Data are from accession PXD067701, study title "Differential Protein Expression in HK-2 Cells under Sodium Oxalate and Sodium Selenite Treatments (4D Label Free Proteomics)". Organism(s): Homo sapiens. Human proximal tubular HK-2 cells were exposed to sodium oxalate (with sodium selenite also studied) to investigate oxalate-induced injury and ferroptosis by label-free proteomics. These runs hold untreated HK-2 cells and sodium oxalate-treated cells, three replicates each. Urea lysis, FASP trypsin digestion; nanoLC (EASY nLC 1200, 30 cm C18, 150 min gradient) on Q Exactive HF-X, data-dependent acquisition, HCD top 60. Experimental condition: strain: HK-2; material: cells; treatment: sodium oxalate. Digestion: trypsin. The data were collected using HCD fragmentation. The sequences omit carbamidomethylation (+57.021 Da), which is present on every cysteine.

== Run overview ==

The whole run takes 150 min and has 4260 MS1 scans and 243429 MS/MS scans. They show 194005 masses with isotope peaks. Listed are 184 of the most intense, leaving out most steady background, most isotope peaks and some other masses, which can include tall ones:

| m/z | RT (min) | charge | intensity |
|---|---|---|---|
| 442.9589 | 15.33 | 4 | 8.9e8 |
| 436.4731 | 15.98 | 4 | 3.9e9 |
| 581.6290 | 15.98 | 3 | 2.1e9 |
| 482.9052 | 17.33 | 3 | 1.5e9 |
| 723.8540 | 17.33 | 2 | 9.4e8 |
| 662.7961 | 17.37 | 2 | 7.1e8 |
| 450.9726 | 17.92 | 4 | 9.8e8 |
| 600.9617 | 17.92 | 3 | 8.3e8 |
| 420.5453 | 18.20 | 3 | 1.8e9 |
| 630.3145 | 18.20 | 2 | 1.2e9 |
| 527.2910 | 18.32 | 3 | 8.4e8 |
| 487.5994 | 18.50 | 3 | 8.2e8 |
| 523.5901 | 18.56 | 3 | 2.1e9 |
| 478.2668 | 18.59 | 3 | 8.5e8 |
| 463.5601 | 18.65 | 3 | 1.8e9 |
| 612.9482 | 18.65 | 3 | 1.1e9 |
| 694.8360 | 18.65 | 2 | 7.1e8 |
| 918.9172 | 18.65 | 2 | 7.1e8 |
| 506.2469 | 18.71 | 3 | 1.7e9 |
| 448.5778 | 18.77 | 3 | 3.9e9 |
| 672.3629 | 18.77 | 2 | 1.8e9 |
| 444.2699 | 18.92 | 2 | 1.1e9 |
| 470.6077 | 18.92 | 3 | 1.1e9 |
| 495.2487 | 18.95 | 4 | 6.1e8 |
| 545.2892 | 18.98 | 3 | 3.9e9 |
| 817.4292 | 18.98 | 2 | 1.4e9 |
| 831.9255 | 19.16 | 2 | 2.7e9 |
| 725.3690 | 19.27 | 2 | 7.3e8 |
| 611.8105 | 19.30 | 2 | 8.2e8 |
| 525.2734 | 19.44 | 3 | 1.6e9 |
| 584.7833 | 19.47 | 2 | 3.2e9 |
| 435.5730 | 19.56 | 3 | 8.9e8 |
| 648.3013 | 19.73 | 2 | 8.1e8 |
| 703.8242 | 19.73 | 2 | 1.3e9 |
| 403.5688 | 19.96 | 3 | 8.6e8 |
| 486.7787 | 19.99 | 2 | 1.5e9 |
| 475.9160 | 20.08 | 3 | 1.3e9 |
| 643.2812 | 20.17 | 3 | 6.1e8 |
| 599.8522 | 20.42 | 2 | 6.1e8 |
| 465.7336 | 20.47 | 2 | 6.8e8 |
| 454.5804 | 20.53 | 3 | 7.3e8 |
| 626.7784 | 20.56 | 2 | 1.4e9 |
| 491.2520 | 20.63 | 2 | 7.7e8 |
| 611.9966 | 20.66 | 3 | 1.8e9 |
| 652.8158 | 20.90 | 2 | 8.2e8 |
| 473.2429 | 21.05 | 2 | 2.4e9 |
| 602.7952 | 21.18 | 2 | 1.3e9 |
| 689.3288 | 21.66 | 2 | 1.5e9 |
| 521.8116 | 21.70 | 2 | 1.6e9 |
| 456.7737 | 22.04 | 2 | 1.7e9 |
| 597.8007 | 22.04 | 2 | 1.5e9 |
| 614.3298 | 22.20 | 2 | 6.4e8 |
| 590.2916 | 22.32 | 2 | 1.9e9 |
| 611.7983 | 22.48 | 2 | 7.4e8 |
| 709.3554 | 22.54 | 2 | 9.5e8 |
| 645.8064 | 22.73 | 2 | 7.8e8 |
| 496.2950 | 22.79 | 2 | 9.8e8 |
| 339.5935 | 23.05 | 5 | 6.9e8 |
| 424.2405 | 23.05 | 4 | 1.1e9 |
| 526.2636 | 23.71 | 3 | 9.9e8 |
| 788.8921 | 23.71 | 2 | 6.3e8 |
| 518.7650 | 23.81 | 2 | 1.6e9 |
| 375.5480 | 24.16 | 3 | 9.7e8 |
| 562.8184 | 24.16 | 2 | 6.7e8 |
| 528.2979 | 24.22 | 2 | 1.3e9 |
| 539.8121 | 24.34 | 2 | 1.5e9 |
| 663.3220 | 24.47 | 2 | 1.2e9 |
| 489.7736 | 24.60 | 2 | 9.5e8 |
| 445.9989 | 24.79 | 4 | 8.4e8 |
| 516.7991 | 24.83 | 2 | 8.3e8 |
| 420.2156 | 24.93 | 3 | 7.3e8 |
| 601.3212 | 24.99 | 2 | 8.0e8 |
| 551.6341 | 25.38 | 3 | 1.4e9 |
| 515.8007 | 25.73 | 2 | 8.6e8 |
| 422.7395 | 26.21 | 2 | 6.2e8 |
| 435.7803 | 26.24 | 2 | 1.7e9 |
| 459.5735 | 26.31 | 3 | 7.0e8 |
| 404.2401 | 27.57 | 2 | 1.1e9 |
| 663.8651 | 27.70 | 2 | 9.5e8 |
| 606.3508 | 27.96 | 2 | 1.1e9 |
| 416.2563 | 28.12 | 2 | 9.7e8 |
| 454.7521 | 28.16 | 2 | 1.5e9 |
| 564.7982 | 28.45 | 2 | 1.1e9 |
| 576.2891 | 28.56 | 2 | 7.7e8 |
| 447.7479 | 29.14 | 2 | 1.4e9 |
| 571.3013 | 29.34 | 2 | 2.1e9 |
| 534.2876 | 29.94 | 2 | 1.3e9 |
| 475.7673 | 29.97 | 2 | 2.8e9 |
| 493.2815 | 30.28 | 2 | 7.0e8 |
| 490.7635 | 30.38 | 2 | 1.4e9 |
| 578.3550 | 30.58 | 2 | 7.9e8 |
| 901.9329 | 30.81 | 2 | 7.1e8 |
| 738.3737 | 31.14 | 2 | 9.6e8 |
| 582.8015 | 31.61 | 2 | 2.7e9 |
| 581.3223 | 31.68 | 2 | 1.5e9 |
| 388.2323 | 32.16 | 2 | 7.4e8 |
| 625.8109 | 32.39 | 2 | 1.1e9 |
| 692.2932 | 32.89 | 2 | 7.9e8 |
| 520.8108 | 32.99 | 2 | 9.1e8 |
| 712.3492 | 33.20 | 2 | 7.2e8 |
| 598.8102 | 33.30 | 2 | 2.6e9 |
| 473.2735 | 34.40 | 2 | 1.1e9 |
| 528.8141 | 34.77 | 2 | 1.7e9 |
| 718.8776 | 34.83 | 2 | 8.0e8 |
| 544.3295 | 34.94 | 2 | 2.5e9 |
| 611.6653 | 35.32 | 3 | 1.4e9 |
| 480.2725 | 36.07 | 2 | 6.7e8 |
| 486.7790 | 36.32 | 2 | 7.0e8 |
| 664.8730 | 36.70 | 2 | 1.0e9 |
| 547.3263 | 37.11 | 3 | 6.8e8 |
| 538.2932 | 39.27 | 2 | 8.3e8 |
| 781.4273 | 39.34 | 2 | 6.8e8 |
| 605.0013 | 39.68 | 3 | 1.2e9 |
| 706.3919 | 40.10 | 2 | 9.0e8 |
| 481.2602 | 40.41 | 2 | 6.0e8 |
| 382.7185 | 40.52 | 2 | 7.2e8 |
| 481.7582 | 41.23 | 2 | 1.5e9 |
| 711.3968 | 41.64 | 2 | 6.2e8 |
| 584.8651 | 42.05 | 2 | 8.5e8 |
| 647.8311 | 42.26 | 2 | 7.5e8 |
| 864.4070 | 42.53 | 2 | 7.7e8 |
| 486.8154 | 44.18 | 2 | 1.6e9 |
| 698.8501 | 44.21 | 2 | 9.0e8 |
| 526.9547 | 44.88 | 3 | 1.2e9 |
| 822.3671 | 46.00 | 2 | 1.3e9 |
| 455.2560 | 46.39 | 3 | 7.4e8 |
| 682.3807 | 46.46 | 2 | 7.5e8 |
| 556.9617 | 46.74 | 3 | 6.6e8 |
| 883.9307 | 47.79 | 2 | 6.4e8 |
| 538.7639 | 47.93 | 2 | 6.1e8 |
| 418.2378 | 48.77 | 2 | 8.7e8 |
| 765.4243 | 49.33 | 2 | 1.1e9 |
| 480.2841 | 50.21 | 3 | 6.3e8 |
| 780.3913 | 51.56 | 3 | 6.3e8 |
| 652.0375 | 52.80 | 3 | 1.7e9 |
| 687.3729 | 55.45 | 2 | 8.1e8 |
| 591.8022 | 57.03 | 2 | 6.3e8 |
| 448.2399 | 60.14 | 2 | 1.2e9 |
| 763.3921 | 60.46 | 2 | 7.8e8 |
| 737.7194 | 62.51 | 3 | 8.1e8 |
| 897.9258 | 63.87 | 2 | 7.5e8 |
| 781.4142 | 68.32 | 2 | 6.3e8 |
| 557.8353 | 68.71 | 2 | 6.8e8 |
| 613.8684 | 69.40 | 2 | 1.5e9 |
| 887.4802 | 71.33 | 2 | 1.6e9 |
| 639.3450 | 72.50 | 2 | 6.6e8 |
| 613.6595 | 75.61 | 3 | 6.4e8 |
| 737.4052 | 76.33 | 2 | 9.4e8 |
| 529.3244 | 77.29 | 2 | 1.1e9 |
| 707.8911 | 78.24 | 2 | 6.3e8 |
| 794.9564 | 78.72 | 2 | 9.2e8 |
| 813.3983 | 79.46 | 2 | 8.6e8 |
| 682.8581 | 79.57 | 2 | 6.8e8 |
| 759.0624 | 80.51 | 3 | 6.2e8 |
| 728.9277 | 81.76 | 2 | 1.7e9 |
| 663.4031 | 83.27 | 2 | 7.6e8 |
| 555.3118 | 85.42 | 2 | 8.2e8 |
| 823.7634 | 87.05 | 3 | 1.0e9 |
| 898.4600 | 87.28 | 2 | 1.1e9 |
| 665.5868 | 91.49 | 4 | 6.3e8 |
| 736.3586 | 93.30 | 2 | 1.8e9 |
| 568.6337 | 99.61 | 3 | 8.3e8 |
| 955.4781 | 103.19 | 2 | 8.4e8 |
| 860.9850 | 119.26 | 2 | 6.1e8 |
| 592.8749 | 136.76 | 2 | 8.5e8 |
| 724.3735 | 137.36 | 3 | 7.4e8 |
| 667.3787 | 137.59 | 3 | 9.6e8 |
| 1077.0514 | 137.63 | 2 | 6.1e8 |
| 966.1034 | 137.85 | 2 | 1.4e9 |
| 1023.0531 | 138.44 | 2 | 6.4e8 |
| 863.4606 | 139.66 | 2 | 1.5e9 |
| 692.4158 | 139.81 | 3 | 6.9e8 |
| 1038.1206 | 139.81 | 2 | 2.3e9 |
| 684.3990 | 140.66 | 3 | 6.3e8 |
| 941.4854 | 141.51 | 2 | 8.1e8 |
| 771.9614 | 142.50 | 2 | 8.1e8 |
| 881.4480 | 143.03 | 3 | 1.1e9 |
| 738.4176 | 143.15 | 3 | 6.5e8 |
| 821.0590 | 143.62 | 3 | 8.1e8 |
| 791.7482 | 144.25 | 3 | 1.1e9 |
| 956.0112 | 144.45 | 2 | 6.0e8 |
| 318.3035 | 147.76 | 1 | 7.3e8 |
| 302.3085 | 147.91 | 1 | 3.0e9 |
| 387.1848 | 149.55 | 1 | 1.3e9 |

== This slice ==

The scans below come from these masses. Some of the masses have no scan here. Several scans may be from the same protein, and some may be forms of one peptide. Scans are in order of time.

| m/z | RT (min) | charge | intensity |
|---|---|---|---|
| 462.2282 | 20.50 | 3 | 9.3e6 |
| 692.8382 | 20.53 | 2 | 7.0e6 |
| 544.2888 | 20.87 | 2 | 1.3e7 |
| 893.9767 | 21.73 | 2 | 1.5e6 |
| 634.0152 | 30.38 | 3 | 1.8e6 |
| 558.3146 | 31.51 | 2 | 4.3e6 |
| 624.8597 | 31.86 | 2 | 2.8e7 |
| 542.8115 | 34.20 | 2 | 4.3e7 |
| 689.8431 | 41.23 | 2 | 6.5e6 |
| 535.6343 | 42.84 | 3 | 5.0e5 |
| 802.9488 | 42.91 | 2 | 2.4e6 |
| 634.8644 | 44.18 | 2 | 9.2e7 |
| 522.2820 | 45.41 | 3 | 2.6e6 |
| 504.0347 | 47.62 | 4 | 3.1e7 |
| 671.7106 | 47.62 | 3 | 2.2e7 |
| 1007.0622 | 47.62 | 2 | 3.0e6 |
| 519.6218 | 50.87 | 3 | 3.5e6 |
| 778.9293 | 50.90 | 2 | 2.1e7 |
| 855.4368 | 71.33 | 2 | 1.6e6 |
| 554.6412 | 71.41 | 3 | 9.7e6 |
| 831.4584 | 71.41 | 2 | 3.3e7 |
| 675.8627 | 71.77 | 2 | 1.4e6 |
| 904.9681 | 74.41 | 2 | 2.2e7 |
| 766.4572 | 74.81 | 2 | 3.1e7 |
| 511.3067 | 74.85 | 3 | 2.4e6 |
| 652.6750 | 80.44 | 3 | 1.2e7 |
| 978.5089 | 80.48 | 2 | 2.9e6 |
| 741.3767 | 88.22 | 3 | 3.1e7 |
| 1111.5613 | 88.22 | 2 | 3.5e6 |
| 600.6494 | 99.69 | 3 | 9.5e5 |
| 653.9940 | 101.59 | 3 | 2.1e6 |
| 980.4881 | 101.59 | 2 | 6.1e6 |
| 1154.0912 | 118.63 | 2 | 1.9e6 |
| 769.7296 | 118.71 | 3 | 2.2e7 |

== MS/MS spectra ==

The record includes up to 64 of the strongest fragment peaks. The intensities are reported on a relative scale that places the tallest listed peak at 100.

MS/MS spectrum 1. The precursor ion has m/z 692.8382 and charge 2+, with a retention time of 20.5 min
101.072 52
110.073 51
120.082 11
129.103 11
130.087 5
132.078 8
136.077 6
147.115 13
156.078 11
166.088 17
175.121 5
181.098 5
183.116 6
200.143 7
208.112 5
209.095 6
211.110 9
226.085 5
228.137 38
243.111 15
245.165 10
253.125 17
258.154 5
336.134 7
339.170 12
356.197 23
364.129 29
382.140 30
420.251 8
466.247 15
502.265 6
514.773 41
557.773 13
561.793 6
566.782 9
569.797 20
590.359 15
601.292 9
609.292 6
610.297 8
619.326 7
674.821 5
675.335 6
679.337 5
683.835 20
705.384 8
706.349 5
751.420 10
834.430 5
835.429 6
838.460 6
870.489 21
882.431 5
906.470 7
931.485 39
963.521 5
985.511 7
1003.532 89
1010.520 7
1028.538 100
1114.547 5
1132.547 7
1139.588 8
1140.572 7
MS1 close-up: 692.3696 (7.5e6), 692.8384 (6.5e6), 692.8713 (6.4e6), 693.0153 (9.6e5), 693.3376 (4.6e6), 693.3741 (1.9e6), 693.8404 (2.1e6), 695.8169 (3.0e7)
Labelled peaks: y(9) = 1003.532 | imm. H = 110.073 | b(3) = 382.140 | b(3)-H2O = 364.129 | parent-H2O^2 = 683.835 | y(1) = 166.088 | y(2) = 253.125 | b(10)-H2O^2 = 557.773 | imm. F = 120.082 | b(10)^2 = 566.782 | b(11)-H2O^2 = 601.292 | b(11)^2 = 610.297 | y(8) = 906.470 | y(9)-H2O = 985.511 | y(10) = 1140.572 | b(10) = 1132.547 | y(7) = 835.429 | y(9)^2 = 502.265 | y(10)-H2O^2 = 561.793 | y(6) = 679.337 | b(10)-H2O = 1114.547
Possible peptides: {"EDHPARPTVESF": "99%"}
Protein: Plectin (PLEC, Q15149)

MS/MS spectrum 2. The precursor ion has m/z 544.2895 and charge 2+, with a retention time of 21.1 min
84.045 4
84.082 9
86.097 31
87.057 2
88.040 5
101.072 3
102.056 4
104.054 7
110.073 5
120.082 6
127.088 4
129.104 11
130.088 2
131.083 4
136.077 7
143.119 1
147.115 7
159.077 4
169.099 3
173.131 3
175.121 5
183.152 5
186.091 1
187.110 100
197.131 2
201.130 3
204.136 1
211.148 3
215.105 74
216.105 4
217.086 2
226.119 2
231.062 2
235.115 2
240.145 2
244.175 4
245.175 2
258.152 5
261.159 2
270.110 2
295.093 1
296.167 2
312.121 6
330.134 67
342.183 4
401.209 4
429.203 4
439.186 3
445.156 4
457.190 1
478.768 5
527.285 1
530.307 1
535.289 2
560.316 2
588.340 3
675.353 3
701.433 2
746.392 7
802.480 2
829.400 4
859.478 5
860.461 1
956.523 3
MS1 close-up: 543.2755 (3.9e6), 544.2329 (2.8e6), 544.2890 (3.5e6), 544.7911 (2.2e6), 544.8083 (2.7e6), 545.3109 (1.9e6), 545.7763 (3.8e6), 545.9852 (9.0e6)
Labelled peaks: imm. L/I = 86.097 | imm. M = 104.054 | y(7) = 746.392 | y(1) = 175.121 | y(9)^2 = 478.768 | y(8) = 859.478 | imm. D = 88.040 | imm. Q-NH3 = 84.045 | b(3) = 342.183 | imm. Q = 101.072 | y(9) = 956.523 | y(6) = 675.353 | y(5) = 560.316 | parent-H2O^2 = 535.289
Possible peptides: {"MPLADSQAVR": "80%"}
Protein: Plectin (PLEC, Q15149), if the peptide is right

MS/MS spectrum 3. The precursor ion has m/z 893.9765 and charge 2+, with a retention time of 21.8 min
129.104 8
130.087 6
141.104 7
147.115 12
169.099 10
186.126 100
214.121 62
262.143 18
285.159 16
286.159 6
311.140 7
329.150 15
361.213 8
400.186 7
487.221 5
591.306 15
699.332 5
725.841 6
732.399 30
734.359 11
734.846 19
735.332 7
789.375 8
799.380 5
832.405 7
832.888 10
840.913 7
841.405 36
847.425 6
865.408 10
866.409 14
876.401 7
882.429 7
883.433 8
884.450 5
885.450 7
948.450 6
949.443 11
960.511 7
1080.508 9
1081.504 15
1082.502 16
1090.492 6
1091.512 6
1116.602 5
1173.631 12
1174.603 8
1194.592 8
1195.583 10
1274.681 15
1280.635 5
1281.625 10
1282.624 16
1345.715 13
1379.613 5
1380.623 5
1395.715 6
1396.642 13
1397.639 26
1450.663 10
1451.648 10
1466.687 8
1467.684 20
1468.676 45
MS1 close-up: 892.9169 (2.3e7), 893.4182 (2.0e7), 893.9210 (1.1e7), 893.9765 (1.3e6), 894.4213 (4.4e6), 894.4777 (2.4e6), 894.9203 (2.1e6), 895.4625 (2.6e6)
Labelled peaks: y(6) = 732.399 | b(3) = 329.150 | y(12) = 1274.681 | y(13) = 1345.715 | y(11) = 1173.631 | y(8) = 960.511 | b(3)-H2O = 311.140 | parent-NH3^2 = 885.450 | y(7) = 847.425 | y(10) = 1116.602
Possible peptides: {"EAQIATGGVIDPVHSHR": "90%"}
Protein: Plectin (PLEC, Q15149) (or a close relative)

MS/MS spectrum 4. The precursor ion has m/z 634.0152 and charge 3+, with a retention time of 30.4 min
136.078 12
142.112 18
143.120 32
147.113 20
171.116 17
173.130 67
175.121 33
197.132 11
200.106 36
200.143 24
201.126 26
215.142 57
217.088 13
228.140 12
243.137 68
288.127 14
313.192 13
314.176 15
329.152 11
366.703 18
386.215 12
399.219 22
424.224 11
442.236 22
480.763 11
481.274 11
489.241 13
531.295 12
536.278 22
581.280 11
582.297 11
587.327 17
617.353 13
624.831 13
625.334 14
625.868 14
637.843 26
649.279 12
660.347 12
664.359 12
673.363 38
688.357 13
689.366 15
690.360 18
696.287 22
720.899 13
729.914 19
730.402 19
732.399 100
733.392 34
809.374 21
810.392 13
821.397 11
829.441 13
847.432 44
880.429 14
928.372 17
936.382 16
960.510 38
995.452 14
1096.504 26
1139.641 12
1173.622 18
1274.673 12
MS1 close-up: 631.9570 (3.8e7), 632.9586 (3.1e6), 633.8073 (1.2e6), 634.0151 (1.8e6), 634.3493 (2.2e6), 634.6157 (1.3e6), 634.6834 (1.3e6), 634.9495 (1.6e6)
Against scan 3, this peptide measures about 113.09 Da heavier. The peaks in common include scan 3's y(6), y(7), y(8), y(11) and y(12). Moved by the same mass: that scan's b(3) to 442.236 (b(4) here).
Labelled peaks: y(6) = 732.399 | b(2) = 243.137 | a(2) = 215.142 | y(7) = 847.432 | y(8) = 960.510 | y(13)^2 = 673.363 | y(3)^2 = 200.106 | y(1) = 175.121 | y(12)^2 = 637.843 | b(4) = 442.236 | y(4) = 536.278 | y(3) = 399.219 | y(14)^2 = 729.914 | y(11) = 1173.622 | y(6)^2 = 366.703 | y(11)^2 = 587.327 | b(3) = 314.176 | y(14)-H2O^2 = 720.899 | int(AQI) = 313.192 | y(16)^2 = 829.441 | y(12) = 1274.673 | y(13)-H2O^2 = 664.359 | int(EAQ) = 329.152 | y(8)^2 = 480.763 | int(PV) = 197.132 | b(4)-H2O = 424.224
Possible peptides: {"LEAQIATGGVIDPVHSHR": "99%"}
Protein: Plectin (PLEC, Q15149) (or a close relative)

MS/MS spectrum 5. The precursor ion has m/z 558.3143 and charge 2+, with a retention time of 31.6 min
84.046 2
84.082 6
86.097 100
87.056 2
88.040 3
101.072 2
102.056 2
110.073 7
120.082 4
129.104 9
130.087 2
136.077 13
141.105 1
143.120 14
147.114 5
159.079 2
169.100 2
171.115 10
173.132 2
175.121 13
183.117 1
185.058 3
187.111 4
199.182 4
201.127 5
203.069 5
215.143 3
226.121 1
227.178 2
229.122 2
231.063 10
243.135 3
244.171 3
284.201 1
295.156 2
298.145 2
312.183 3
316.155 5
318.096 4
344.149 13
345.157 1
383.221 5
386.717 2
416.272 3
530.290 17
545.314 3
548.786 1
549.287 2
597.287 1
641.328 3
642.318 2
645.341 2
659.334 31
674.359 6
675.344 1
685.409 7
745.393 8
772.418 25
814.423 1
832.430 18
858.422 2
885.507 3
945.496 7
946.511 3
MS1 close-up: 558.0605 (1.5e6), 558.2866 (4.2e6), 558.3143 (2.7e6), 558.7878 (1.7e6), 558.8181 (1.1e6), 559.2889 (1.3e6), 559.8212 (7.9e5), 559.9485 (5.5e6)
Labelled peaks: imm. L/I = 86.097 | y(7) = 832.430 | a(2) = 143.120 | y(1) = 175.121 | b(2) = 171.115 | y(6) = 745.393 | y(8) = 945.496 | y(5) = 674.359 | int(LS) = 201.127 | int(IL-CO) = 199.182 | int(EL-CO) = 215.143 | int(EL) = 243.135 | y(4) = 545.314 | y(3) = 416.272 | imm. E-H2O = 84.046 | imm. E = 102.056 | int(SA) = 159.079 | int(IL) = 227.178 | imm. Q = 101.072 | int(LS-CO) = 173.132 | y(7)-H2O = 814.423 | b(3) = 284.201 | int(LS-H2O) = 183.117
Possible peptides: {"GILSAEELQR": "99%"}
Protein: Plectin (PLEC, Q15149)

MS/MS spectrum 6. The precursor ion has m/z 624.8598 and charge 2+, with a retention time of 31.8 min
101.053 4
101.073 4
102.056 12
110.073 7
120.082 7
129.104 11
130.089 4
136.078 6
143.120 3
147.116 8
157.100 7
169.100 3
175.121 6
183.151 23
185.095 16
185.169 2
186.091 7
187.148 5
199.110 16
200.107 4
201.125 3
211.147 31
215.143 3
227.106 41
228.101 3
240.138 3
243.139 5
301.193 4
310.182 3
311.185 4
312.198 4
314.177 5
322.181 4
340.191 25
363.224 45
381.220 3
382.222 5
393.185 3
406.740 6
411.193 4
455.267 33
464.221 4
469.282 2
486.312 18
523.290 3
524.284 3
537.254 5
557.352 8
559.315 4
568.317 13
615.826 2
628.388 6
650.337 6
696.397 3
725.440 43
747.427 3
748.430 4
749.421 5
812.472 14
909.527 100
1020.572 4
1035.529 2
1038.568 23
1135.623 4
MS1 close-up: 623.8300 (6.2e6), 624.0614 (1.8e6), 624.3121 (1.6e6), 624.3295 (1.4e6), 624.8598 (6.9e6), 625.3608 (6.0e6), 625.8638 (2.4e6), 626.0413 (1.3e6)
Labelled peaks: y(9) = 909.527 | y(7)^2 = 363.224 | y(7) = 725.440 | int(PE) = 227.106 | y(9)^2 = 455.267 | b(2) = 211.147 | b(3) = 340.191 | a(2) = 183.151 | y(10) = 1038.568 | y(4) = 486.312 | int(PT) = 199.110 | int(PS) = 185.095 | y(8) = 812.472 | y(11)^2 = 568.317 | imm. E = 102.056 | y(5) = 557.352 | int(PS-CO) = 157.100 | y(1) = 175.121 | y(8)^2 = 406.740 | y(6) = 628.388 | int(TL-CO) = 187.148 | a(3) = 312.198 | y(11) = 1135.623 | y(11)-H2O^2 = 559.315 | b(3)-H2O = 322.181 | int(PEPS) = 411.193 | int(PAA) = 240.138 | int(PA) = 169.100 | int(TL) = 215.143 | y(4)-NH3 = 469.282
Possible peptides: {"LPEPSPAAPTLR": "99%"}
Protein: Plectin (PLEC, Q15149)

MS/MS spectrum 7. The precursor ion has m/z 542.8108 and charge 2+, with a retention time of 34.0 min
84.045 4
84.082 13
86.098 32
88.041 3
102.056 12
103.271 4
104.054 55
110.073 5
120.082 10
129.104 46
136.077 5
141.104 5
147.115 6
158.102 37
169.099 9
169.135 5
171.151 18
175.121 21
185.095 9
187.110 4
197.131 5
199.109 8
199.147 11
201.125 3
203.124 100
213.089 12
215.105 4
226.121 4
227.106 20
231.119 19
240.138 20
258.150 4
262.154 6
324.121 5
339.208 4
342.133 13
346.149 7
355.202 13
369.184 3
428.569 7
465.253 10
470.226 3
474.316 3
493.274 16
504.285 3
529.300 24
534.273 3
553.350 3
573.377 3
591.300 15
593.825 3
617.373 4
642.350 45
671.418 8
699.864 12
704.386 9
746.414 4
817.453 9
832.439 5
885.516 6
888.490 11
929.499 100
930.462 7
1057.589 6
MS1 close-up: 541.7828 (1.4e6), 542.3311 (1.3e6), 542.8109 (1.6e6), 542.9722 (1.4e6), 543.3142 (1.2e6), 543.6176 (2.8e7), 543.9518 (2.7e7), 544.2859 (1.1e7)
Labelled peaks: imm. L/I = 86.098 | y(1) = 175.121 | y(9)^2 = 493.274 | imm. E = 102.056 | y(8) = 888.490 | y(7) = 817.453 | y(2) = 262.154 | b(2) = 197.131 | a(2) = 169.135 | imm. E-H2O = 84.045 | y(6) = 746.414 | b(4) = 339.208 | y(5) = 617.373 | y(4) = 504.285
Possible peptides: {"VPAAELLESR": "90%"}
Protein: Plectin (PLEC, Q15149)

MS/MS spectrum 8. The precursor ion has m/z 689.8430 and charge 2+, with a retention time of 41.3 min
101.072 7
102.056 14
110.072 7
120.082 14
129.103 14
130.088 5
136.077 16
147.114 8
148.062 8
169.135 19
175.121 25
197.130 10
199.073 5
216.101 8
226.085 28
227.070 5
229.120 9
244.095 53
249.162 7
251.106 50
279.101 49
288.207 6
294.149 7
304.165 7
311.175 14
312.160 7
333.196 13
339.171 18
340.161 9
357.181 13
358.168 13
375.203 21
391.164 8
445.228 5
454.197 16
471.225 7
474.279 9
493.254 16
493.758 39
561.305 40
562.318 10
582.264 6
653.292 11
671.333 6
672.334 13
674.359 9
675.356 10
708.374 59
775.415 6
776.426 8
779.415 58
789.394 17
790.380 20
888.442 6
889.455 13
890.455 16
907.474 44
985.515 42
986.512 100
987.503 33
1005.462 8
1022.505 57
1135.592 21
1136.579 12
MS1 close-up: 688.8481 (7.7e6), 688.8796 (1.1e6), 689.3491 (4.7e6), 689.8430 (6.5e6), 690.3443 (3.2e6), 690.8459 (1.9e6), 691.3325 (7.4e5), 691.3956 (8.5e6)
Labelled peaks: y(6) = 708.374 | y(7) = 779.415 | y(9) = 1022.505 | b(2) = 244.095 | y(8) = 907.474 | y(5) = 561.305 | b(2)-H2O = 226.085 | y(1) = 175.121 | y(3) = 375.203 | y(10) = 1135.592 | b(3)-H2O = 339.171 | y(8)-NH3 = 890.455 | b(4)-H2O = 454.197 | a(1) = 102.056 | imm. F = 120.082 | b(3) = 357.181 | y(8)-H2O = 889.455 | b(6)-H2O = 653.292 | int(LD) = 229.120 | a(2) = 216.101 | y(2) = 304.165 | int(NLDQ) = 471.225 | imm. Q = 101.072 | b(5)-H2O = 582.264 | b(2)-NH3 = 227.070
Possible peptides: {"ENLDQAFSVAER": "99%"}
Protein: Plectin (PLEC, Q15149)

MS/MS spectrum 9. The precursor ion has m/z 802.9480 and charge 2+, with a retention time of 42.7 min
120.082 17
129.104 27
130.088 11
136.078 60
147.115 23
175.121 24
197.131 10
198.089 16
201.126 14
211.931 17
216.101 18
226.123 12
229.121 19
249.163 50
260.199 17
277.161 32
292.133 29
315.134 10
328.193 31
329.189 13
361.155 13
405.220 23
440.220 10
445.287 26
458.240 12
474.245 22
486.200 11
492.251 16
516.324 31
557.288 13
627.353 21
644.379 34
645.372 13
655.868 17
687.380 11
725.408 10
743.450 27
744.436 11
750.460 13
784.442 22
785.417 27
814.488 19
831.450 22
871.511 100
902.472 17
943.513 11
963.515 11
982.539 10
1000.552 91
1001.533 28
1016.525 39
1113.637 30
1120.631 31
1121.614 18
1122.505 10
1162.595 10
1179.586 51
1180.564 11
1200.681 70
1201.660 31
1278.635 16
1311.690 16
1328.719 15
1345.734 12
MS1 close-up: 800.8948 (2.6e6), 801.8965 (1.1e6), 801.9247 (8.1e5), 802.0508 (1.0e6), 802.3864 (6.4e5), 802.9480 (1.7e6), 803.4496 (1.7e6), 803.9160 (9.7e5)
Labelled peaks: y(9) = 871.511 | y(10) = 1000.552 | y(12) = 1200.681 | imm. Y = 136.078 | a(2) = 249.163 | y(6) = 644.379 | b(2) = 277.161 | y(5) = 516.324 | y(11) = 1113.637 | int(YQ) = 292.133 | y(7) = 743.450 | y(1)-H2O = 129.104 | y(4) = 445.287 | b(3) = 405.220 | y(1) = 147.115 | b(4)-H2O = 474.245 | y(6)-NH3 = 627.353 | y(8) = 814.488 | int(QS) = 216.101 | y(13)-H2O^2 = 655.868 | y(2) = 260.199 | b(4) = 492.251 | int(QS-H2O) = 198.089 | y(13)-NH3 = 1311.690 | y(13) = 1328.719 | int(SL) = 201.126 | y(1)-NH3 = 130.088 | b(9)-H2O = 943.513 | y(10)-H2O = 982.539
Possible peptides: {"IYQSLEGAVQAGQLK": "99%"}
Protein: Plectin (PLEC, Q15149)

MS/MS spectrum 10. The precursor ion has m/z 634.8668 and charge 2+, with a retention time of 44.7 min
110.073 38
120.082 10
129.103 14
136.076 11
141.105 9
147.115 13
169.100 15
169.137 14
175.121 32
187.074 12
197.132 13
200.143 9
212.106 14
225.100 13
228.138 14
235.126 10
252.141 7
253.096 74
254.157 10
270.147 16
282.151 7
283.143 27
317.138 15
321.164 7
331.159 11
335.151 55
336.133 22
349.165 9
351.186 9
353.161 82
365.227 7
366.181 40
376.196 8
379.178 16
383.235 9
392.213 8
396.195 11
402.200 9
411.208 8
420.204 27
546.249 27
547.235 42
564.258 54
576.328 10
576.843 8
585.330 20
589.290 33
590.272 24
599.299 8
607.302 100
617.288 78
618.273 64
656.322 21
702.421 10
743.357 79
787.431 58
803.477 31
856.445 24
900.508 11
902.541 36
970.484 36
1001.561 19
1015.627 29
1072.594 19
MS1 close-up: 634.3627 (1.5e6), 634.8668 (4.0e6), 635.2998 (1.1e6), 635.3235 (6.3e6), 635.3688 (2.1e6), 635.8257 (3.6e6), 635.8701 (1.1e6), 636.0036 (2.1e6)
Labelled peaks: y(7) = 787.431 | b(8)-H2O = 803.477 | y(11)^2 = 585.330 | y(10) = 1072.594 | y(9) = 1001.561 | a(2) = 169.137 | y(1)-H2O = 129.103 | y(1) = 147.115 | b(2) = 197.132 | y(8) = 900.508 | y(11)-H2O^2 = 576.328
Possible peptides: {"VPATLPELEATK": "85%"}
Protein: Plectin (PLEC, Q15149)

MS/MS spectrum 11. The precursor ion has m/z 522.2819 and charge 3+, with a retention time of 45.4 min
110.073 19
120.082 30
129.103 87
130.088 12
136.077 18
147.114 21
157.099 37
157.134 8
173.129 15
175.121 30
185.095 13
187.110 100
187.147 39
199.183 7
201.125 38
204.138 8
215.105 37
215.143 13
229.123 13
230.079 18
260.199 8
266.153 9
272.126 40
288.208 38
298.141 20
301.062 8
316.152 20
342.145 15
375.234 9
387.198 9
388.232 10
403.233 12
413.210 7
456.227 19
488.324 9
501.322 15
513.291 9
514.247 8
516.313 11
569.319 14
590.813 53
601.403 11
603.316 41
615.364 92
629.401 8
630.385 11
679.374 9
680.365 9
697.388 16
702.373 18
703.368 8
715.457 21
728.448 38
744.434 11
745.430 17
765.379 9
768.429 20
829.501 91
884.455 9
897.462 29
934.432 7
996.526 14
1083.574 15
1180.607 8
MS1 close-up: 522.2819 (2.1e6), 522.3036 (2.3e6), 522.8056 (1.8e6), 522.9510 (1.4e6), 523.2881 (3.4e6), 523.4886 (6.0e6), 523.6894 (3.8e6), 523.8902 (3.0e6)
Labelled peaks: a(2) = 129.103 | y(11)^2 = 590.813 | b(3) = 272.126 | b(2) = 157.099 | y(1) = 175.121 | y(8) = 897.462 | int(SVE) = 316.152 | int(SVE-H2O) = 298.141 | y(7) = 768.429 | imm. H = 110.073 | y(4) = 456.227 | y(6) = 697.388 | y(10) = 1083.574 | y(9) = 996.526 | y(5) = 569.319 | y(6)-NH3 = 680.365 | y(6)-H2O = 679.374 | y(11) = 1180.607
Possible peptides: {"GVDLPSVEAQLGSHR": "99%"}
Protein: Plectin (PLEC, Q15149)

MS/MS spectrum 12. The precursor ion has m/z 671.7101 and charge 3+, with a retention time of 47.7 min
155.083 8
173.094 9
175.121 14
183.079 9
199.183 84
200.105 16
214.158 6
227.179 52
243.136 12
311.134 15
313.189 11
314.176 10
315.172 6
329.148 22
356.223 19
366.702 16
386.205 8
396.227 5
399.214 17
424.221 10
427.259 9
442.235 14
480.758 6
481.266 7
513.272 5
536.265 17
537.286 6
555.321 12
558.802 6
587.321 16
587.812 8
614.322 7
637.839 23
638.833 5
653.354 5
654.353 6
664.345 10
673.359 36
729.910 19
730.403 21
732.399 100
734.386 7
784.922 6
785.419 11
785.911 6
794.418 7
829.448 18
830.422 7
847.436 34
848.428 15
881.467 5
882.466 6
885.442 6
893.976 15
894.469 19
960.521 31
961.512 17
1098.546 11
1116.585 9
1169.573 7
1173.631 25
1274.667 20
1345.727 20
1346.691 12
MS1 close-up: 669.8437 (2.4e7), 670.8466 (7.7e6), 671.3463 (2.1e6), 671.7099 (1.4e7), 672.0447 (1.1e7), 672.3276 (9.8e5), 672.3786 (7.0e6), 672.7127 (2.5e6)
Against scan 4, the neutral mass is about 113.08 Da heavier. Recurring here: that scan's y(8)^2, y(11), y(11)^2, y(12), y(12)^2, y(13)^2, y(14)^2 and y(16)^2. Shifted by that mass: that scan's b(2) to 356.223 (b(3) here), b(3) to 427.259 (b(4) here), b(4) to 555.321 (b(5) here).
Labelled peaks: y(6) = 732.399 | a(2) = 199.183 | b(2) = 227.179 | y(13)^2 = 673.359 | y(7) = 847.436 | y(8) = 960.521 | y(11) = 1173.631 | y(12)^2 = 637.839 | int(EAQ) = 329.148 | y(12) = 1274.667 | y(13) = 1345.727 | b(3) = 356.223 | y(14)^2 = 729.910 | y(16)^2 = 829.448 | y(4) = 536.265 | y(3) = 399.214 | y(11)^2 = 587.321 | y(3)^2 = 200.105 | y(6)^2 = 366.702 | y(17)^2 = 893.976 | int(LEAQ) = 442.235 | y(1) = 175.121 | b(5) = 555.321 | int(LE) = 243.136 | int(AQI) = 313.189 | y(15)-NH3^2 = 785.419 | y(7)^2 = 424.221 | int(LEA) = 314.176 | y(13)-H2O^2 = 664.345 | y(10) = 1116.585 | int(AT) = 173.094 | b(4) = 427.259 | int(AT-H2O) = 155.083 | int(TGGV) = 315.172 | y(8)^2 = 480.758 | y(15)-H2O^2 = 784.922 | y(10)^2 = 558.802 | y(17)-NH3^2 = 885.442
Possible peptides: {"LLEAQIATGGVIDPVHSHR": "99%"}
Protein: Plectin (PLEC, Q15149) (or a close relative)

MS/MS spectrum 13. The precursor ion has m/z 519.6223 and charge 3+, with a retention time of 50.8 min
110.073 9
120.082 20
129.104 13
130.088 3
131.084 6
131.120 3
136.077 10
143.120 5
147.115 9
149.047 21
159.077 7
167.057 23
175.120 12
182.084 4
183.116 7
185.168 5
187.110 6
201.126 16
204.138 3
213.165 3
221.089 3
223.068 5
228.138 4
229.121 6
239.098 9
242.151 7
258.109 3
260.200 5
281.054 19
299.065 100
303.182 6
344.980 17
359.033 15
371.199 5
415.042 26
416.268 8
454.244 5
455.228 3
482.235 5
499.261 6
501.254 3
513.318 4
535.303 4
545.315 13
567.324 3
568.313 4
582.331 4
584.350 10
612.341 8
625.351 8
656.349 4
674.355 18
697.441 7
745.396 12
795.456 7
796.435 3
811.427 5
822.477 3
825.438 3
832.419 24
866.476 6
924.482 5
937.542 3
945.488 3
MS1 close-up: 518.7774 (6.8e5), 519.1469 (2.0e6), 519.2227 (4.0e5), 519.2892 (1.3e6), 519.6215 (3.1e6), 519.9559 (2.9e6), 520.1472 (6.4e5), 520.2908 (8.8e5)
Compared with scan 5, this peptide measures about 441.23 Da heavier. Shared peaks include that scan's y(1), y(3), y(4), y(5), y(6), y(7) and y(8). Moved by the same mass: scan 5's b(2) to 612.341 (b(6) here).
Labelled peaks: y(7) = 832.419 | y(5) = 674.355 | y(4) = 545.315 | y(6) = 745.396 | y(1) = 175.120 | a(6) = 584.350 | b(6) = 612.341 | y(3) = 416.268 | b(2) = 242.151 | b(9)-NH3 = 866.476 | b(5) = 499.261 | y(2) = 303.182 | b(3) = 371.199 | b(5)-NH3 = 482.235 | y(5)-H2O = 656.349 | y(8) = 945.488
Possible peptides: {"LQEAGILSAEELQR": "99%"}
Protein: Plectin (PLEC, Q15149)

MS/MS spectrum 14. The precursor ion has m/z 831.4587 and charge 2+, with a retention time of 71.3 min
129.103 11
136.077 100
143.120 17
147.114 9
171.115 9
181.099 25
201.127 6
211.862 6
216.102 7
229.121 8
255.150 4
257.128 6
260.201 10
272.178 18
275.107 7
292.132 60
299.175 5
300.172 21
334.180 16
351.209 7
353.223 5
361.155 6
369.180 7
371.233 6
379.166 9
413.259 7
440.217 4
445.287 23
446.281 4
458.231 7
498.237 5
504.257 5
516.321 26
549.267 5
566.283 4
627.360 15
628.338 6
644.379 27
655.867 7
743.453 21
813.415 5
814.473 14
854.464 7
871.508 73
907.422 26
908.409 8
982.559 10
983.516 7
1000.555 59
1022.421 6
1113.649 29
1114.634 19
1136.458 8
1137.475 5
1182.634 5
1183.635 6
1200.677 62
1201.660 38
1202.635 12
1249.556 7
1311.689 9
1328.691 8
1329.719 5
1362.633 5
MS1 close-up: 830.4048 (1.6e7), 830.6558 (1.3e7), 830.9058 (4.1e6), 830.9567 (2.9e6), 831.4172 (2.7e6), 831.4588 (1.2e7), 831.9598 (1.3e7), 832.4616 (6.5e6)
Compared with scan 9, the neutral mass is about 57.02 Da heavier. The peaks in common include scan 9's y(4), y(5), y(6), y(7), y(9), y(10), y(11) and y(12). Shifted by that mass: that scan's b(2) to 334.180 (b(3) here), b(4) to 549.267 (b(5) here).
Labelled peaks: imm. Y = 136.077 | y(9) = 871.508 | y(12) = 1200.677 | int(YQ) = 292.132 | y(10) = 1000.555 | y(11) = 1113.649 | y(6) = 644.379 | y(5) = 516.321 | y(4) = 445.287 | y(7) = 743.453 | a(2) = 143.120 | b(3) = 334.180 | y(6)-NH3 = 627.360 | y(1)-H2O = 129.103 | y(10)-H2O = 982.559 | y(2) = 260.201 | y(1) = 147.114 | int(YQS) = 379.166 | y(13)-NH3 = 1311.689 | b(2) = 171.115 | y(13)-H2O^2 = 655.867 | int(QS) = 216.102 | int(QSLE) = 458.231 | y(10)-NH3 = 983.516 | int(QAG) = 257.128 | int(SL) = 201.127 | int(YQS-H2O) = 361.155 | y(3)-NH3 = 371.233 | y(12)-NH3 = 1183.635 | b(5) = 549.267 | int(AVQ) = 299.175
Possible peptides: {"GIYQSLEGAVQAGQLK": "99%"}
Protein: Plectin (PLEC, Q15149)

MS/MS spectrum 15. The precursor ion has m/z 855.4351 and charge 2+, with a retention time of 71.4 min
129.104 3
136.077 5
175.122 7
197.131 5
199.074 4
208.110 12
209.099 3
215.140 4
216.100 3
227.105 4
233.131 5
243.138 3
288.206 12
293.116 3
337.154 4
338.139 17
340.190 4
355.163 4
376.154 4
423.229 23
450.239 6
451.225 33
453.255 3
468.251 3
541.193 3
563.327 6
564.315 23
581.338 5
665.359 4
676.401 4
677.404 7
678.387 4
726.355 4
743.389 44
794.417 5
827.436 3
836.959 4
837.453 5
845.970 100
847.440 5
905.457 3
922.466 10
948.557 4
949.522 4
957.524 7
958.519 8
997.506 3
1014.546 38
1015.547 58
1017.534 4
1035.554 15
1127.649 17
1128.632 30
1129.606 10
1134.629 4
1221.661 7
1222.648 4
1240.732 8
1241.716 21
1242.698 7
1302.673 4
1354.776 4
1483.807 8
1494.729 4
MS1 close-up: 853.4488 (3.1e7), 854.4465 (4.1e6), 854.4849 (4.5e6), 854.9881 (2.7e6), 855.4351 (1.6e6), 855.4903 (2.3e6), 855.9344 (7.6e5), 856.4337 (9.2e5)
Labelled peaks: y(8) = 1035.554 | y(2) = 288.206 | y(7) = 922.466 | y(10) = 1221.661 | y(1) = 175.122 | imm. Y = 136.077 | y(6) = 794.417 | y(9) = 1134.629 | y(5) = 665.359 | b(2)-NH3 = 199.074 | y(8)-H2O = 1017.534 | y(13) = 1494.729 | y(7)-NH3 = 905.457 | b(2) = 216.100
Possible peptides: {"QSGSESVIQEYVDLR": "90%"}
Protein: Plectin (PLEC, Q15149)

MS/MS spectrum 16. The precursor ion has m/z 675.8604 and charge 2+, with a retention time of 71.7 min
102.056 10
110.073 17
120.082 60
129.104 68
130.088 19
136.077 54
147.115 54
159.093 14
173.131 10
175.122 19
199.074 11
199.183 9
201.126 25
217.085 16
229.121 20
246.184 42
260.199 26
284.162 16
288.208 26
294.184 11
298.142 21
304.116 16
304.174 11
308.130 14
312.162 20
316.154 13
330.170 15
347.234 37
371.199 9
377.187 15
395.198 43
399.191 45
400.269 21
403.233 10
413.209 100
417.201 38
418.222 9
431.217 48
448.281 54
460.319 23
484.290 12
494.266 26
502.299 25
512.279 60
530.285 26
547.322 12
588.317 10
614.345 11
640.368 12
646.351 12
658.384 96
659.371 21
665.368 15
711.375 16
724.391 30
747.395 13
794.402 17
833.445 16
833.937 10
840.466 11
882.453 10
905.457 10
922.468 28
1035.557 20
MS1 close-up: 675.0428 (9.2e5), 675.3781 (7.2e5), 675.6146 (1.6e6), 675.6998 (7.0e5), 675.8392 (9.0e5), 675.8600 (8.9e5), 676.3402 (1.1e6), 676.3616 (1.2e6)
Relative to scan 15, this peptide measures about 359.15 Da lighter. Recurring here: scan 15's y(1), y(2), y(5), y(6), y(7) and y(8).
Labelled peaks: imm. Y = 136.077 | y(7) = 922.468 | y(2) = 288.208 | y(4) = 502.299 | b(3)-H2O = 298.142 | y(8) = 1035.557 | y(1) = 175.122 | y(6) = 794.402 | b(2) = 217.085 | y(5) = 665.368 | b(3) = 316.154 | y(4)-H2O = 484.290 | b(2)-H2O = 199.074 | y(3) = 403.233 | y(7)-NH3 = 905.457 | a(1) = 102.056
Possible peptides: {"ESVIQEYVDLR": "99%"}
Protein: Plectin (PLEC, Q15149)

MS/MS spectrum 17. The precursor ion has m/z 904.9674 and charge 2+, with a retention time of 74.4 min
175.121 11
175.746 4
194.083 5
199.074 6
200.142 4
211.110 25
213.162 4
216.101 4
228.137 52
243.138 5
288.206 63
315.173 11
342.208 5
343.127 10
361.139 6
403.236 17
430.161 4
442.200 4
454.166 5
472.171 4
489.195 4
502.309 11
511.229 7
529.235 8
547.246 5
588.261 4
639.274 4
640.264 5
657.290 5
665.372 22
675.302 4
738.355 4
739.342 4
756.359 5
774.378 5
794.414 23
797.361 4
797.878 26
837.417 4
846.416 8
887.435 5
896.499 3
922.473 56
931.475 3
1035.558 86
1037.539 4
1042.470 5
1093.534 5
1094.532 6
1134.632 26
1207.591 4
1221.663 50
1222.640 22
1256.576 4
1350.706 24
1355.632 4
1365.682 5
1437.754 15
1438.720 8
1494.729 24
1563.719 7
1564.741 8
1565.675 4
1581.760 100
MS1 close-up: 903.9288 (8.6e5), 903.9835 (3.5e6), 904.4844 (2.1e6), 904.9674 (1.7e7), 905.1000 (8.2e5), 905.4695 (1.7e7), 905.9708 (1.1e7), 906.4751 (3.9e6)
Relative to scan 15, the neutral mass is about 99.06 Da heavier. Shared peaks include that scan's y(1), y(2), y(5), y(6), y(7), y(8), y(9) and y(10). Moved by the same mass: scan 15's b(2) to 315.173 (b(3) here).
Labelled peaks: y(8) = 1035.558 | y(2) = 288.206 | y(7) = 922.473 | b(2) = 228.137 | y(10) = 1221.663 | y(9) = 1134.632 | b(2)-NH3 = 211.110 | y(11) = 1350.706 | y(6) = 794.414 | y(5) = 665.372 | y(3) = 403.236 | y(1) = 175.121 | b(3) = 315.173 | y(4) = 502.309 | y(15)-H2O^2 = 846.416 | int(SGSE) = 361.139 | b(7)-H2O = 657.290 | b(8) = 774.378 | b(8)-H2O = 756.359 | int(VI) = 213.162 | int(QS) = 216.101 | a(2) = 200.142 | b(7) = 675.302 | b(5)-NH3 = 442.200
Possible peptides: {"VQSGSESVIQEYVDLR": "99%"}
Protein: Plectin (PLEC, Q15149)

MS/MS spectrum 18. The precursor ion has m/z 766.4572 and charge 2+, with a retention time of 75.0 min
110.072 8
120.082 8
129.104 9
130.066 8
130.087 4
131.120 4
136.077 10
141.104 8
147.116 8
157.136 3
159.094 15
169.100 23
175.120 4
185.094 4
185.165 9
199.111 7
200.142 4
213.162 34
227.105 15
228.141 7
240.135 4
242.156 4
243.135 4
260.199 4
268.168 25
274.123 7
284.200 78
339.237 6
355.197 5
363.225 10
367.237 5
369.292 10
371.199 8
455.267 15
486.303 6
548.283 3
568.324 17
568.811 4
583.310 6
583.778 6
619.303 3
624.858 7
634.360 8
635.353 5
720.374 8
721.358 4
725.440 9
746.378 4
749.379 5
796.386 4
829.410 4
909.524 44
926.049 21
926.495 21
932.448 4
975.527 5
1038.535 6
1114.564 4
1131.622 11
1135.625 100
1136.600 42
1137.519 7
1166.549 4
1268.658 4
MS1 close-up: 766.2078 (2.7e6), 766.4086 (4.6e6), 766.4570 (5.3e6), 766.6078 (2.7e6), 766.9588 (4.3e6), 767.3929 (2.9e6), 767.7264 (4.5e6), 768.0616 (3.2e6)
Against scan 6, this peptide measures about 283.19 Da heavier. Shared peaks include scan 6's y(1), y(4), y(7), y(7)^2, y(9), y(9)^2 and y(11).
Labelled peaks: y(11) = 1135.625 | b(3) = 284.200 | y(9) = 909.524 | b(2) = 213.162 | int(PA) = 169.100 | int(PE) = 227.105 | y(9)^2 = 455.267 | y(7)^2 = 363.225 | y(7) = 725.440 | a(2) = 185.165 | int(PA-CO) = 141.104 | y(12)^2 = 624.858 | int(PT) = 199.111 | y(4) = 486.303 | y(1) = 175.120 | int(PS) = 185.094 | int(PAA) = 240.135
Possible peptides: {"VLALPEPSPAAPTLR": "99%"}
Protein: Plectin (PLEC, Q15149)

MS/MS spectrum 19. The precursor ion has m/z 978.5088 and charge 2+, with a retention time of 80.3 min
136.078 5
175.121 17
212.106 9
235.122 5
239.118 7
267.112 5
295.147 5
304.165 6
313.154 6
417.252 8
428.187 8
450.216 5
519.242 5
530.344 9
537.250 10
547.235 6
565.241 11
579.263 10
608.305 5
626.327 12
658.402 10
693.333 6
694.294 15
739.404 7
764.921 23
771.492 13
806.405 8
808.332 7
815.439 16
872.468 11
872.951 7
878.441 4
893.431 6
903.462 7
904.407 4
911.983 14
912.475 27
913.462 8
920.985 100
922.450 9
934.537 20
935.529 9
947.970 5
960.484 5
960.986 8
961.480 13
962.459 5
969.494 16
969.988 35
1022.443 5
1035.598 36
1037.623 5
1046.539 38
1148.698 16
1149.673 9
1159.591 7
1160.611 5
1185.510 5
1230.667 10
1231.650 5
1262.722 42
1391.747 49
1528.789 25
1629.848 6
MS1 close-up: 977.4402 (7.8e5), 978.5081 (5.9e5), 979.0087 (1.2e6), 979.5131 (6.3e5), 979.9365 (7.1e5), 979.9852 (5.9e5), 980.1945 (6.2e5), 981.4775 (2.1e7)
Labelled peaks: y(15)^2 = 920.985 | y(11) = 1391.747 | y(10) = 1262.722 | y(8) = 1035.598 | parent-NH3^2 = 969.988 | y(15)-NH3^2 = 912.475 | y(12) = 1528.789 | y(12)^2 = 764.921 | y(7) = 934.537 | y(1) = 175.121 | y(9) = 1148.698 | parent-H2O^2 = 969.494 | y(13)^2 = 815.439 | b(6) = 694.294 | y(15)-H2O^2 = 911.983 | y(6) = 771.492 | b(5) = 565.241 | y(14)^2 = 872.468 | a(5) = 537.250 | y(5) = 658.402 | y(4) = 530.344 | int(PN) = 212.106 | b(4) = 428.187 | y(3) = 417.252 | b(7) = 808.332 | int(TH) = 239.118 | b(5)-H2O = 547.235 | y(2) = 304.165 | y(13) = 1629.848 | int(PNT) = 313.154 | int(PNTH) = 450.216 | b(9) = 1022.443 | imm. Y = 136.078 | b(10) = 1185.510 | int(HE) = 267.112
Possible peptides: {"DPNTHENLTYLQLLER": "99%"}
Protein: Plectin (PLEC, Q15149) (or a close relative)

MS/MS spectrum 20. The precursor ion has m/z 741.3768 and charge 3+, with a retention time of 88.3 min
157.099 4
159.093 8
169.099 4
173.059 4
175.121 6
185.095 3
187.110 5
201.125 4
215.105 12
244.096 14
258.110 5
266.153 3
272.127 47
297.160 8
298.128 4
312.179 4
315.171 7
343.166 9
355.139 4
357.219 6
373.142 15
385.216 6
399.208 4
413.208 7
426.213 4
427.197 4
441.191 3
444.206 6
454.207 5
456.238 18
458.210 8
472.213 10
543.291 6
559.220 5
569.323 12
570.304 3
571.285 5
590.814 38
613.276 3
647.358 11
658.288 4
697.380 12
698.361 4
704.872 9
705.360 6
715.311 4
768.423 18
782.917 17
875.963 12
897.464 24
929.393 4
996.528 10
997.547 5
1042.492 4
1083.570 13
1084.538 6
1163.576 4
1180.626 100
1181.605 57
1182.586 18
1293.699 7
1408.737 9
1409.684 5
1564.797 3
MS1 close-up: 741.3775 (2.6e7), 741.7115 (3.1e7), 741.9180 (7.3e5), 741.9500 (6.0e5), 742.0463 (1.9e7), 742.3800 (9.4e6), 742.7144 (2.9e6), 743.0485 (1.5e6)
Relative to scan 11, the neutral mass is about 657.28 Da heavier. Recurring here: scan 11's y(5), y(6), y(7), y(8), y(9), y(10), y(11) and y(11)^2.
Labelled peaks: y(11) = 1180.626 | b(3) = 272.127 | y(11)^2 = 590.814 | y(8) = 897.464 | y(7) = 768.423 | y(4) = 456.238 | y(15)^2 = 782.917 | int(DGAE) = 373.142 | int(DGA) = 244.096 | y(10) = 1083.570 | y(6) = 697.380 | y(16)^2 = 875.963 | y(5) = 569.323 | b(2) = 215.105 | y(12)^2 = 647.358 | y(9) = 996.528 | b(5) = 472.213 | y(13) = 1408.737 | b(4) = 343.166 | y(13)^2 = 704.872 | int(WGVD) = 458.210 | imm. W = 159.093 | y(12) = 1293.699 | int(DLPS) = 413.208 | a(4) = 315.171 | y(1) = 175.121 | a(2) = 187.110 | int(GAE) = 258.110 | b(5)-H2O = 454.207 | b(7) = 715.311 | b(6) = 658.288 | y(11)-NH3 = 1163.576 | y(3) = 399.208 | int(DG) = 173.059 | y(2) = 312.179 | b(10) = 1042.492 | int(GV) = 157.099 | y(15) = 1564.797 | int(PS) = 185.095
Possible peptides: {"VDGAEWGVDLPSVEAQLGSHR": "99%"}
Protein: Plectin (PLEC, Q15149)

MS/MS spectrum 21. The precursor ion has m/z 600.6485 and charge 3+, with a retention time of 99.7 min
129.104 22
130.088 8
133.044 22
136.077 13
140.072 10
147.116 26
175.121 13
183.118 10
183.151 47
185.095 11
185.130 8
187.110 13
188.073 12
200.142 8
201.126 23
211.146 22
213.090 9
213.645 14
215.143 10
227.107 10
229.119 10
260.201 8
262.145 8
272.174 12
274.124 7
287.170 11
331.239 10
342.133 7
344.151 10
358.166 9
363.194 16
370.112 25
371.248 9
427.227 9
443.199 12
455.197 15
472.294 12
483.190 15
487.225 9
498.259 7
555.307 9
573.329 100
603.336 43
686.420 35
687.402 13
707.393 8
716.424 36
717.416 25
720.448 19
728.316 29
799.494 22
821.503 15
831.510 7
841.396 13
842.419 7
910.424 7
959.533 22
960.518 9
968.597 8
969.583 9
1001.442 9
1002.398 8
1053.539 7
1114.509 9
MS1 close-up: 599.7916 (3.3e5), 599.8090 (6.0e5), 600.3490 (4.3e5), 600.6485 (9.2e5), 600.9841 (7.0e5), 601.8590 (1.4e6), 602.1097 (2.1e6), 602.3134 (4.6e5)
Labelled peaks: y(5) = 573.329 | y(6) = 686.420 | b(7) = 728.316 | y(1) = 147.116 | a(2) = 201.126 | y(8) = 959.533 | imm. C(cam) = 133.044 | y(1)-H2O = 129.104 | y(7) = 799.494 | y(3) = 363.194 | b(8) = 841.396 | y(5)^2 = 287.170 | b(2) = 229.119 | b(3) = 344.151 | int(PLTD) = 427.227 | b(9) = 1001.442 | b(10) = 1114.509 | y(5)-H2O = 555.307 | y(1)-NH3 = 130.088 | y(2) = 262.145 | y(15)-NH3^2 = 842.419 | int(PETGL) = 498.259 | int(EDP) = 342.133
Possible peptides: {"VEDPETGLCLLPLTDK": "99%"}
Protein: Plectin (PLEC, Q15149)

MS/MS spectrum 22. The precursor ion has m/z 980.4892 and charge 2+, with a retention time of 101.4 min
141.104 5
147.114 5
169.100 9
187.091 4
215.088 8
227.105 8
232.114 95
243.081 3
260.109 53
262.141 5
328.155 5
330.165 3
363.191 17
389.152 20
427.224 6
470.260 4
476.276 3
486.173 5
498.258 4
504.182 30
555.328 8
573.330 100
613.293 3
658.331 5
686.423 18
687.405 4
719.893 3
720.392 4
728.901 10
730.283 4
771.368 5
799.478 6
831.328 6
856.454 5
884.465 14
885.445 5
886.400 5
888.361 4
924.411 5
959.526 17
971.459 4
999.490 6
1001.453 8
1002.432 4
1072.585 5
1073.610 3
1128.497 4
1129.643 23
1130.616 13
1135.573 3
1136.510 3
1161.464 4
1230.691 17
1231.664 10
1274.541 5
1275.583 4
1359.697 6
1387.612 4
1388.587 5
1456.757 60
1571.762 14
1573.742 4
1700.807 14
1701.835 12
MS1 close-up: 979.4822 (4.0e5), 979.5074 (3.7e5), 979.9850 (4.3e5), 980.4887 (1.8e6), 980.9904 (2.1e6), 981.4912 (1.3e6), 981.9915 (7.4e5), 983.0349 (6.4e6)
Relative to scan 21, this peptide measures about 160.04 Da heavier. The peaks in common include that scan's y(1), y(2), y(3), y(5), y(6), y(7) and y(8). Shifted by that mass: that scan's b(2) to 389.152 (b(3) here), b(3) to 504.182 (b(4) here), b(7) to 888.361 (b(8) here), b(9) to 1161.464 (b(10) here), b(10) to 1274.541 (b(11) here).
Labelled peaks: y(5) = 573.330 | a(2) = 232.114 | y(13) = 1456.757 | b(2) = 260.109 | b(4) = 504.182 | y(10) = 1129.643 | b(3) = 389.152 | y(6) = 686.423 | y(8) = 959.526 | y(3) = 363.191 | y(11) = 1230.691 | y(15) = 1700.807 | y(13)^2 = 728.901 | int(PE) = 227.105 | y(5)-H2O = 555.328 | int(PLTD) = 427.224 | y(12) = 1359.697 | y(7) = 799.478 | b(7) = 831.328 | int(PET) = 328.155 | y(1) = 147.114 | y(2) = 262.141 | b(4)-H2O = 486.173 | b(11) = 1274.541 | b(6) = 730.283 | b(12) = 1387.612 | b(10) = 1161.464 | int(PETGL) = 498.258 | parent-H2O^2 = 971.459 | b(8) = 888.361 | y(13)-NH3^2 = 720.392 | y(13)-H2O^2 = 719.893 | y(4) = 476.276
Possible peptides: {"CVEDPETGLCLLPLTDK": "99%"}
Protein: Plectin (PLEC, Q15149)

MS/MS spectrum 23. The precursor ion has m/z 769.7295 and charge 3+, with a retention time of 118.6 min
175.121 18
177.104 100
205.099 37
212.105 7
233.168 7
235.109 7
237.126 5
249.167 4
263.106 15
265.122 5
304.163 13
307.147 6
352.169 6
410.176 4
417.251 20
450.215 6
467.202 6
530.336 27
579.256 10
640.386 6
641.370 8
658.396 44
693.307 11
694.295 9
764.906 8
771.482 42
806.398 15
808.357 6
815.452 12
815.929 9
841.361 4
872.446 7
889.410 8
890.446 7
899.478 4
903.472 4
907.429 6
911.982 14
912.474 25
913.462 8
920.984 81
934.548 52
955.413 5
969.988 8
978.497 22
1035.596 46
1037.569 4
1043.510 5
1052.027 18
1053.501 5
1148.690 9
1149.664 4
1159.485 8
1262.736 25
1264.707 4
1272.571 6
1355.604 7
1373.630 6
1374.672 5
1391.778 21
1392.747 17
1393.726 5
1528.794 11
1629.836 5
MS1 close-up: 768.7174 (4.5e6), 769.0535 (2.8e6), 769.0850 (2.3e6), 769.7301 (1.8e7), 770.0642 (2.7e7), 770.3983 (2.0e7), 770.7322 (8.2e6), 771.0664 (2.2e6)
Against scan 19, this peptide measures about 351.16 Da heavier. Shared peaks include that scan's y(8), y(9), y(10), y(12), y(12)^2, y(13), y(13)^2 and y(15)^2. Shifted by that mass: that scan's b(7) to 1159.485 (b(10) here), b(9) to 1373.630 (b(12) here).
Labelled peaks: a(2) = 177.104 | y(15)^2 = 920.984 | y(7) = 934.548 | y(8) = 1035.596 | y(5) = 658.396 | y(6) = 771.482 | b(2) = 205.099 | y(4) = 530.336 | y(10) = 1262.736 | y(15)-NH3^2 = 912.474 | y(16)^2 = 978.497 | y(11) = 1391.778 | y(3) = 417.251 | y(17)^2 = 1052.027 | y(1) = 175.121 | int(FD) = 263.106 | y(15)-H2O^2 = 911.982 | y(2) = 304.163 | y(13)^2 = 815.452 | y(12) = 1528.794 | int(PNTHE) = 579.256 | y(9) = 1148.690 | y(16)-NH3^2 = 969.988 | b(15)^2 = 889.410 | y(12)^2 = 764.906 | b(10) = 1159.485 | y(5)-NH3 = 641.370 | y(14)^2 = 872.446 | b(12)-H2O = 1355.604 | int(PN) = 212.105 | int(FD-CO) = 235.109 | b(12) = 1373.630 | int(PNTH) = 450.215 | b(4) = 467.202 | b(11) = 1272.571 | b(3) = 352.169 | y(5)-H2O = 640.386 | int(TY-CO) = 237.126 | y(17)-NH3^2 = 1043.510 | y(13) = 1629.836 | int(TY) = 265.122 | int(FFD) = 410.176
Possible peptides: {"GFFDPNTHENLTYLQLLER": "99%"}
Protein: Plectin (PLEC, Q15149) (or a close relative)

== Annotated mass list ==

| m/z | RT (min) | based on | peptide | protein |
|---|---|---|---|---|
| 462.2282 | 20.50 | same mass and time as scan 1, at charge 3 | EDHPARPTVESF | PLEC |
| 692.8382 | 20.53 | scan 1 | EDHPARPTVESF | PLEC |
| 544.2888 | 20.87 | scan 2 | MPLADSQAVR (uncertain) | PLEC, if the peptide is right |
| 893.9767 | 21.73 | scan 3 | EAQIATGGVIDPVHSHR | PLEC (or a close relative) |
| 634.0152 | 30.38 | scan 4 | LEAQIATGGVIDPVHSHR | PLEC (or a close relative) |
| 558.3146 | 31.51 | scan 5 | GILSAEELQR | PLEC |
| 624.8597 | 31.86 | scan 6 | LPEPSPAAPTLR | PLEC |
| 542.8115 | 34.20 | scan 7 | VPAAELLESR | PLEC |
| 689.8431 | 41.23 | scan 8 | ENLDQAFSVAER | PLEC |
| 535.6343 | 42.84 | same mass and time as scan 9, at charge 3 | IYQSLEGAVQAGQLK | PLEC |
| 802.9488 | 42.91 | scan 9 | IYQSLEGAVQAGQLK | PLEC |
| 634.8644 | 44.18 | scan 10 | VPATLPELEATK | PLEC |
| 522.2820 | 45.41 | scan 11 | GVDLPSVEAQLGSHR | PLEC |
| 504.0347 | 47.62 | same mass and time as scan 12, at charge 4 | LLEAQIATGGVIDPVHSHR | PLEC (or a close relative) |
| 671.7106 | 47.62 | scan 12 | LLEAQIATGGVIDPVHSHR | PLEC (or a close relative) |
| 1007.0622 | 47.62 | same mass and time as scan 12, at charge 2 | LLEAQIATGGVIDPVHSHR | PLEC (or a close relative) |
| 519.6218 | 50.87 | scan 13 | LQEAGILSAEELQR | PLEC |
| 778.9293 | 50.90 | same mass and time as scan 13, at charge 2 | LQEAGILSAEELQR | PLEC |
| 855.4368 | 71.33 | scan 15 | QSGSESVIQEYVDLR | PLEC |
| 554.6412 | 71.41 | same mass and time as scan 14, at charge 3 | GIYQSLEGAVQAGQLK | PLEC |
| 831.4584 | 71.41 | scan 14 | GIYQSLEGAVQAGQLK | PLEC |
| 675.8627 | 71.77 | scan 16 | ESVIQEYVDLR | PLEC |
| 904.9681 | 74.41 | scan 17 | VQSGSESVIQEYVDLR | PLEC |
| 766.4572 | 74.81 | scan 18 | VLALPEPSPAAPTLR | PLEC |
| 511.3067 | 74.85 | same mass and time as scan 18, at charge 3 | VLALPEPSPAAPTLR | PLEC |
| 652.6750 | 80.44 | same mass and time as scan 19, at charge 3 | DPNTHENLTYLQLLER | PLEC (or a close relative) |
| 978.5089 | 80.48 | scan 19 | DPNTHENLTYLQLLER | PLEC (or a close relative) |
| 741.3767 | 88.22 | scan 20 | VDGAEWGVDLPSVEAQLGSHR | PLEC |
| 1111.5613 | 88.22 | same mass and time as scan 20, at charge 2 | VDGAEWGVDLPSVEAQLGSHR | PLEC |
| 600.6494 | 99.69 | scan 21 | VEDPETGLCLLPLTDK | PLEC |
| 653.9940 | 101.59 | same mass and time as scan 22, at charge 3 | CVEDPETGLCLLPLTDK | PLEC |
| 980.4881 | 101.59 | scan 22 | CVEDPETGLCLLPLTDK | PLEC |
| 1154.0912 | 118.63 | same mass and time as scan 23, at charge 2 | GFFDPNTHENLTYLQLLER | PLEC (or a close relative) |
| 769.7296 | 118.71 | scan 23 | GFFDPNTHENLTYLQLLER | PLEC (or a close relative) |

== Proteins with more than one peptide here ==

- Scans 1, 3, 4, 5, 6, 7, 8, 9, 10, 11, 12, 13, 14, 15, 16, 17, 18, 19, 20, 21, 22 and 23: 22 peptides of Plectin (PLEC, Q15149). These scans cover residues 354-365, 478-493, 676-696, 822-833, 1187-1201, 1255-1266, 1442-1457, 2795-2808, 2942-2960, 2989-3024 and 3118-3127 of its 4684 residues. 5 of the peptides could also come from a close relative. Scan 2 may belong here too.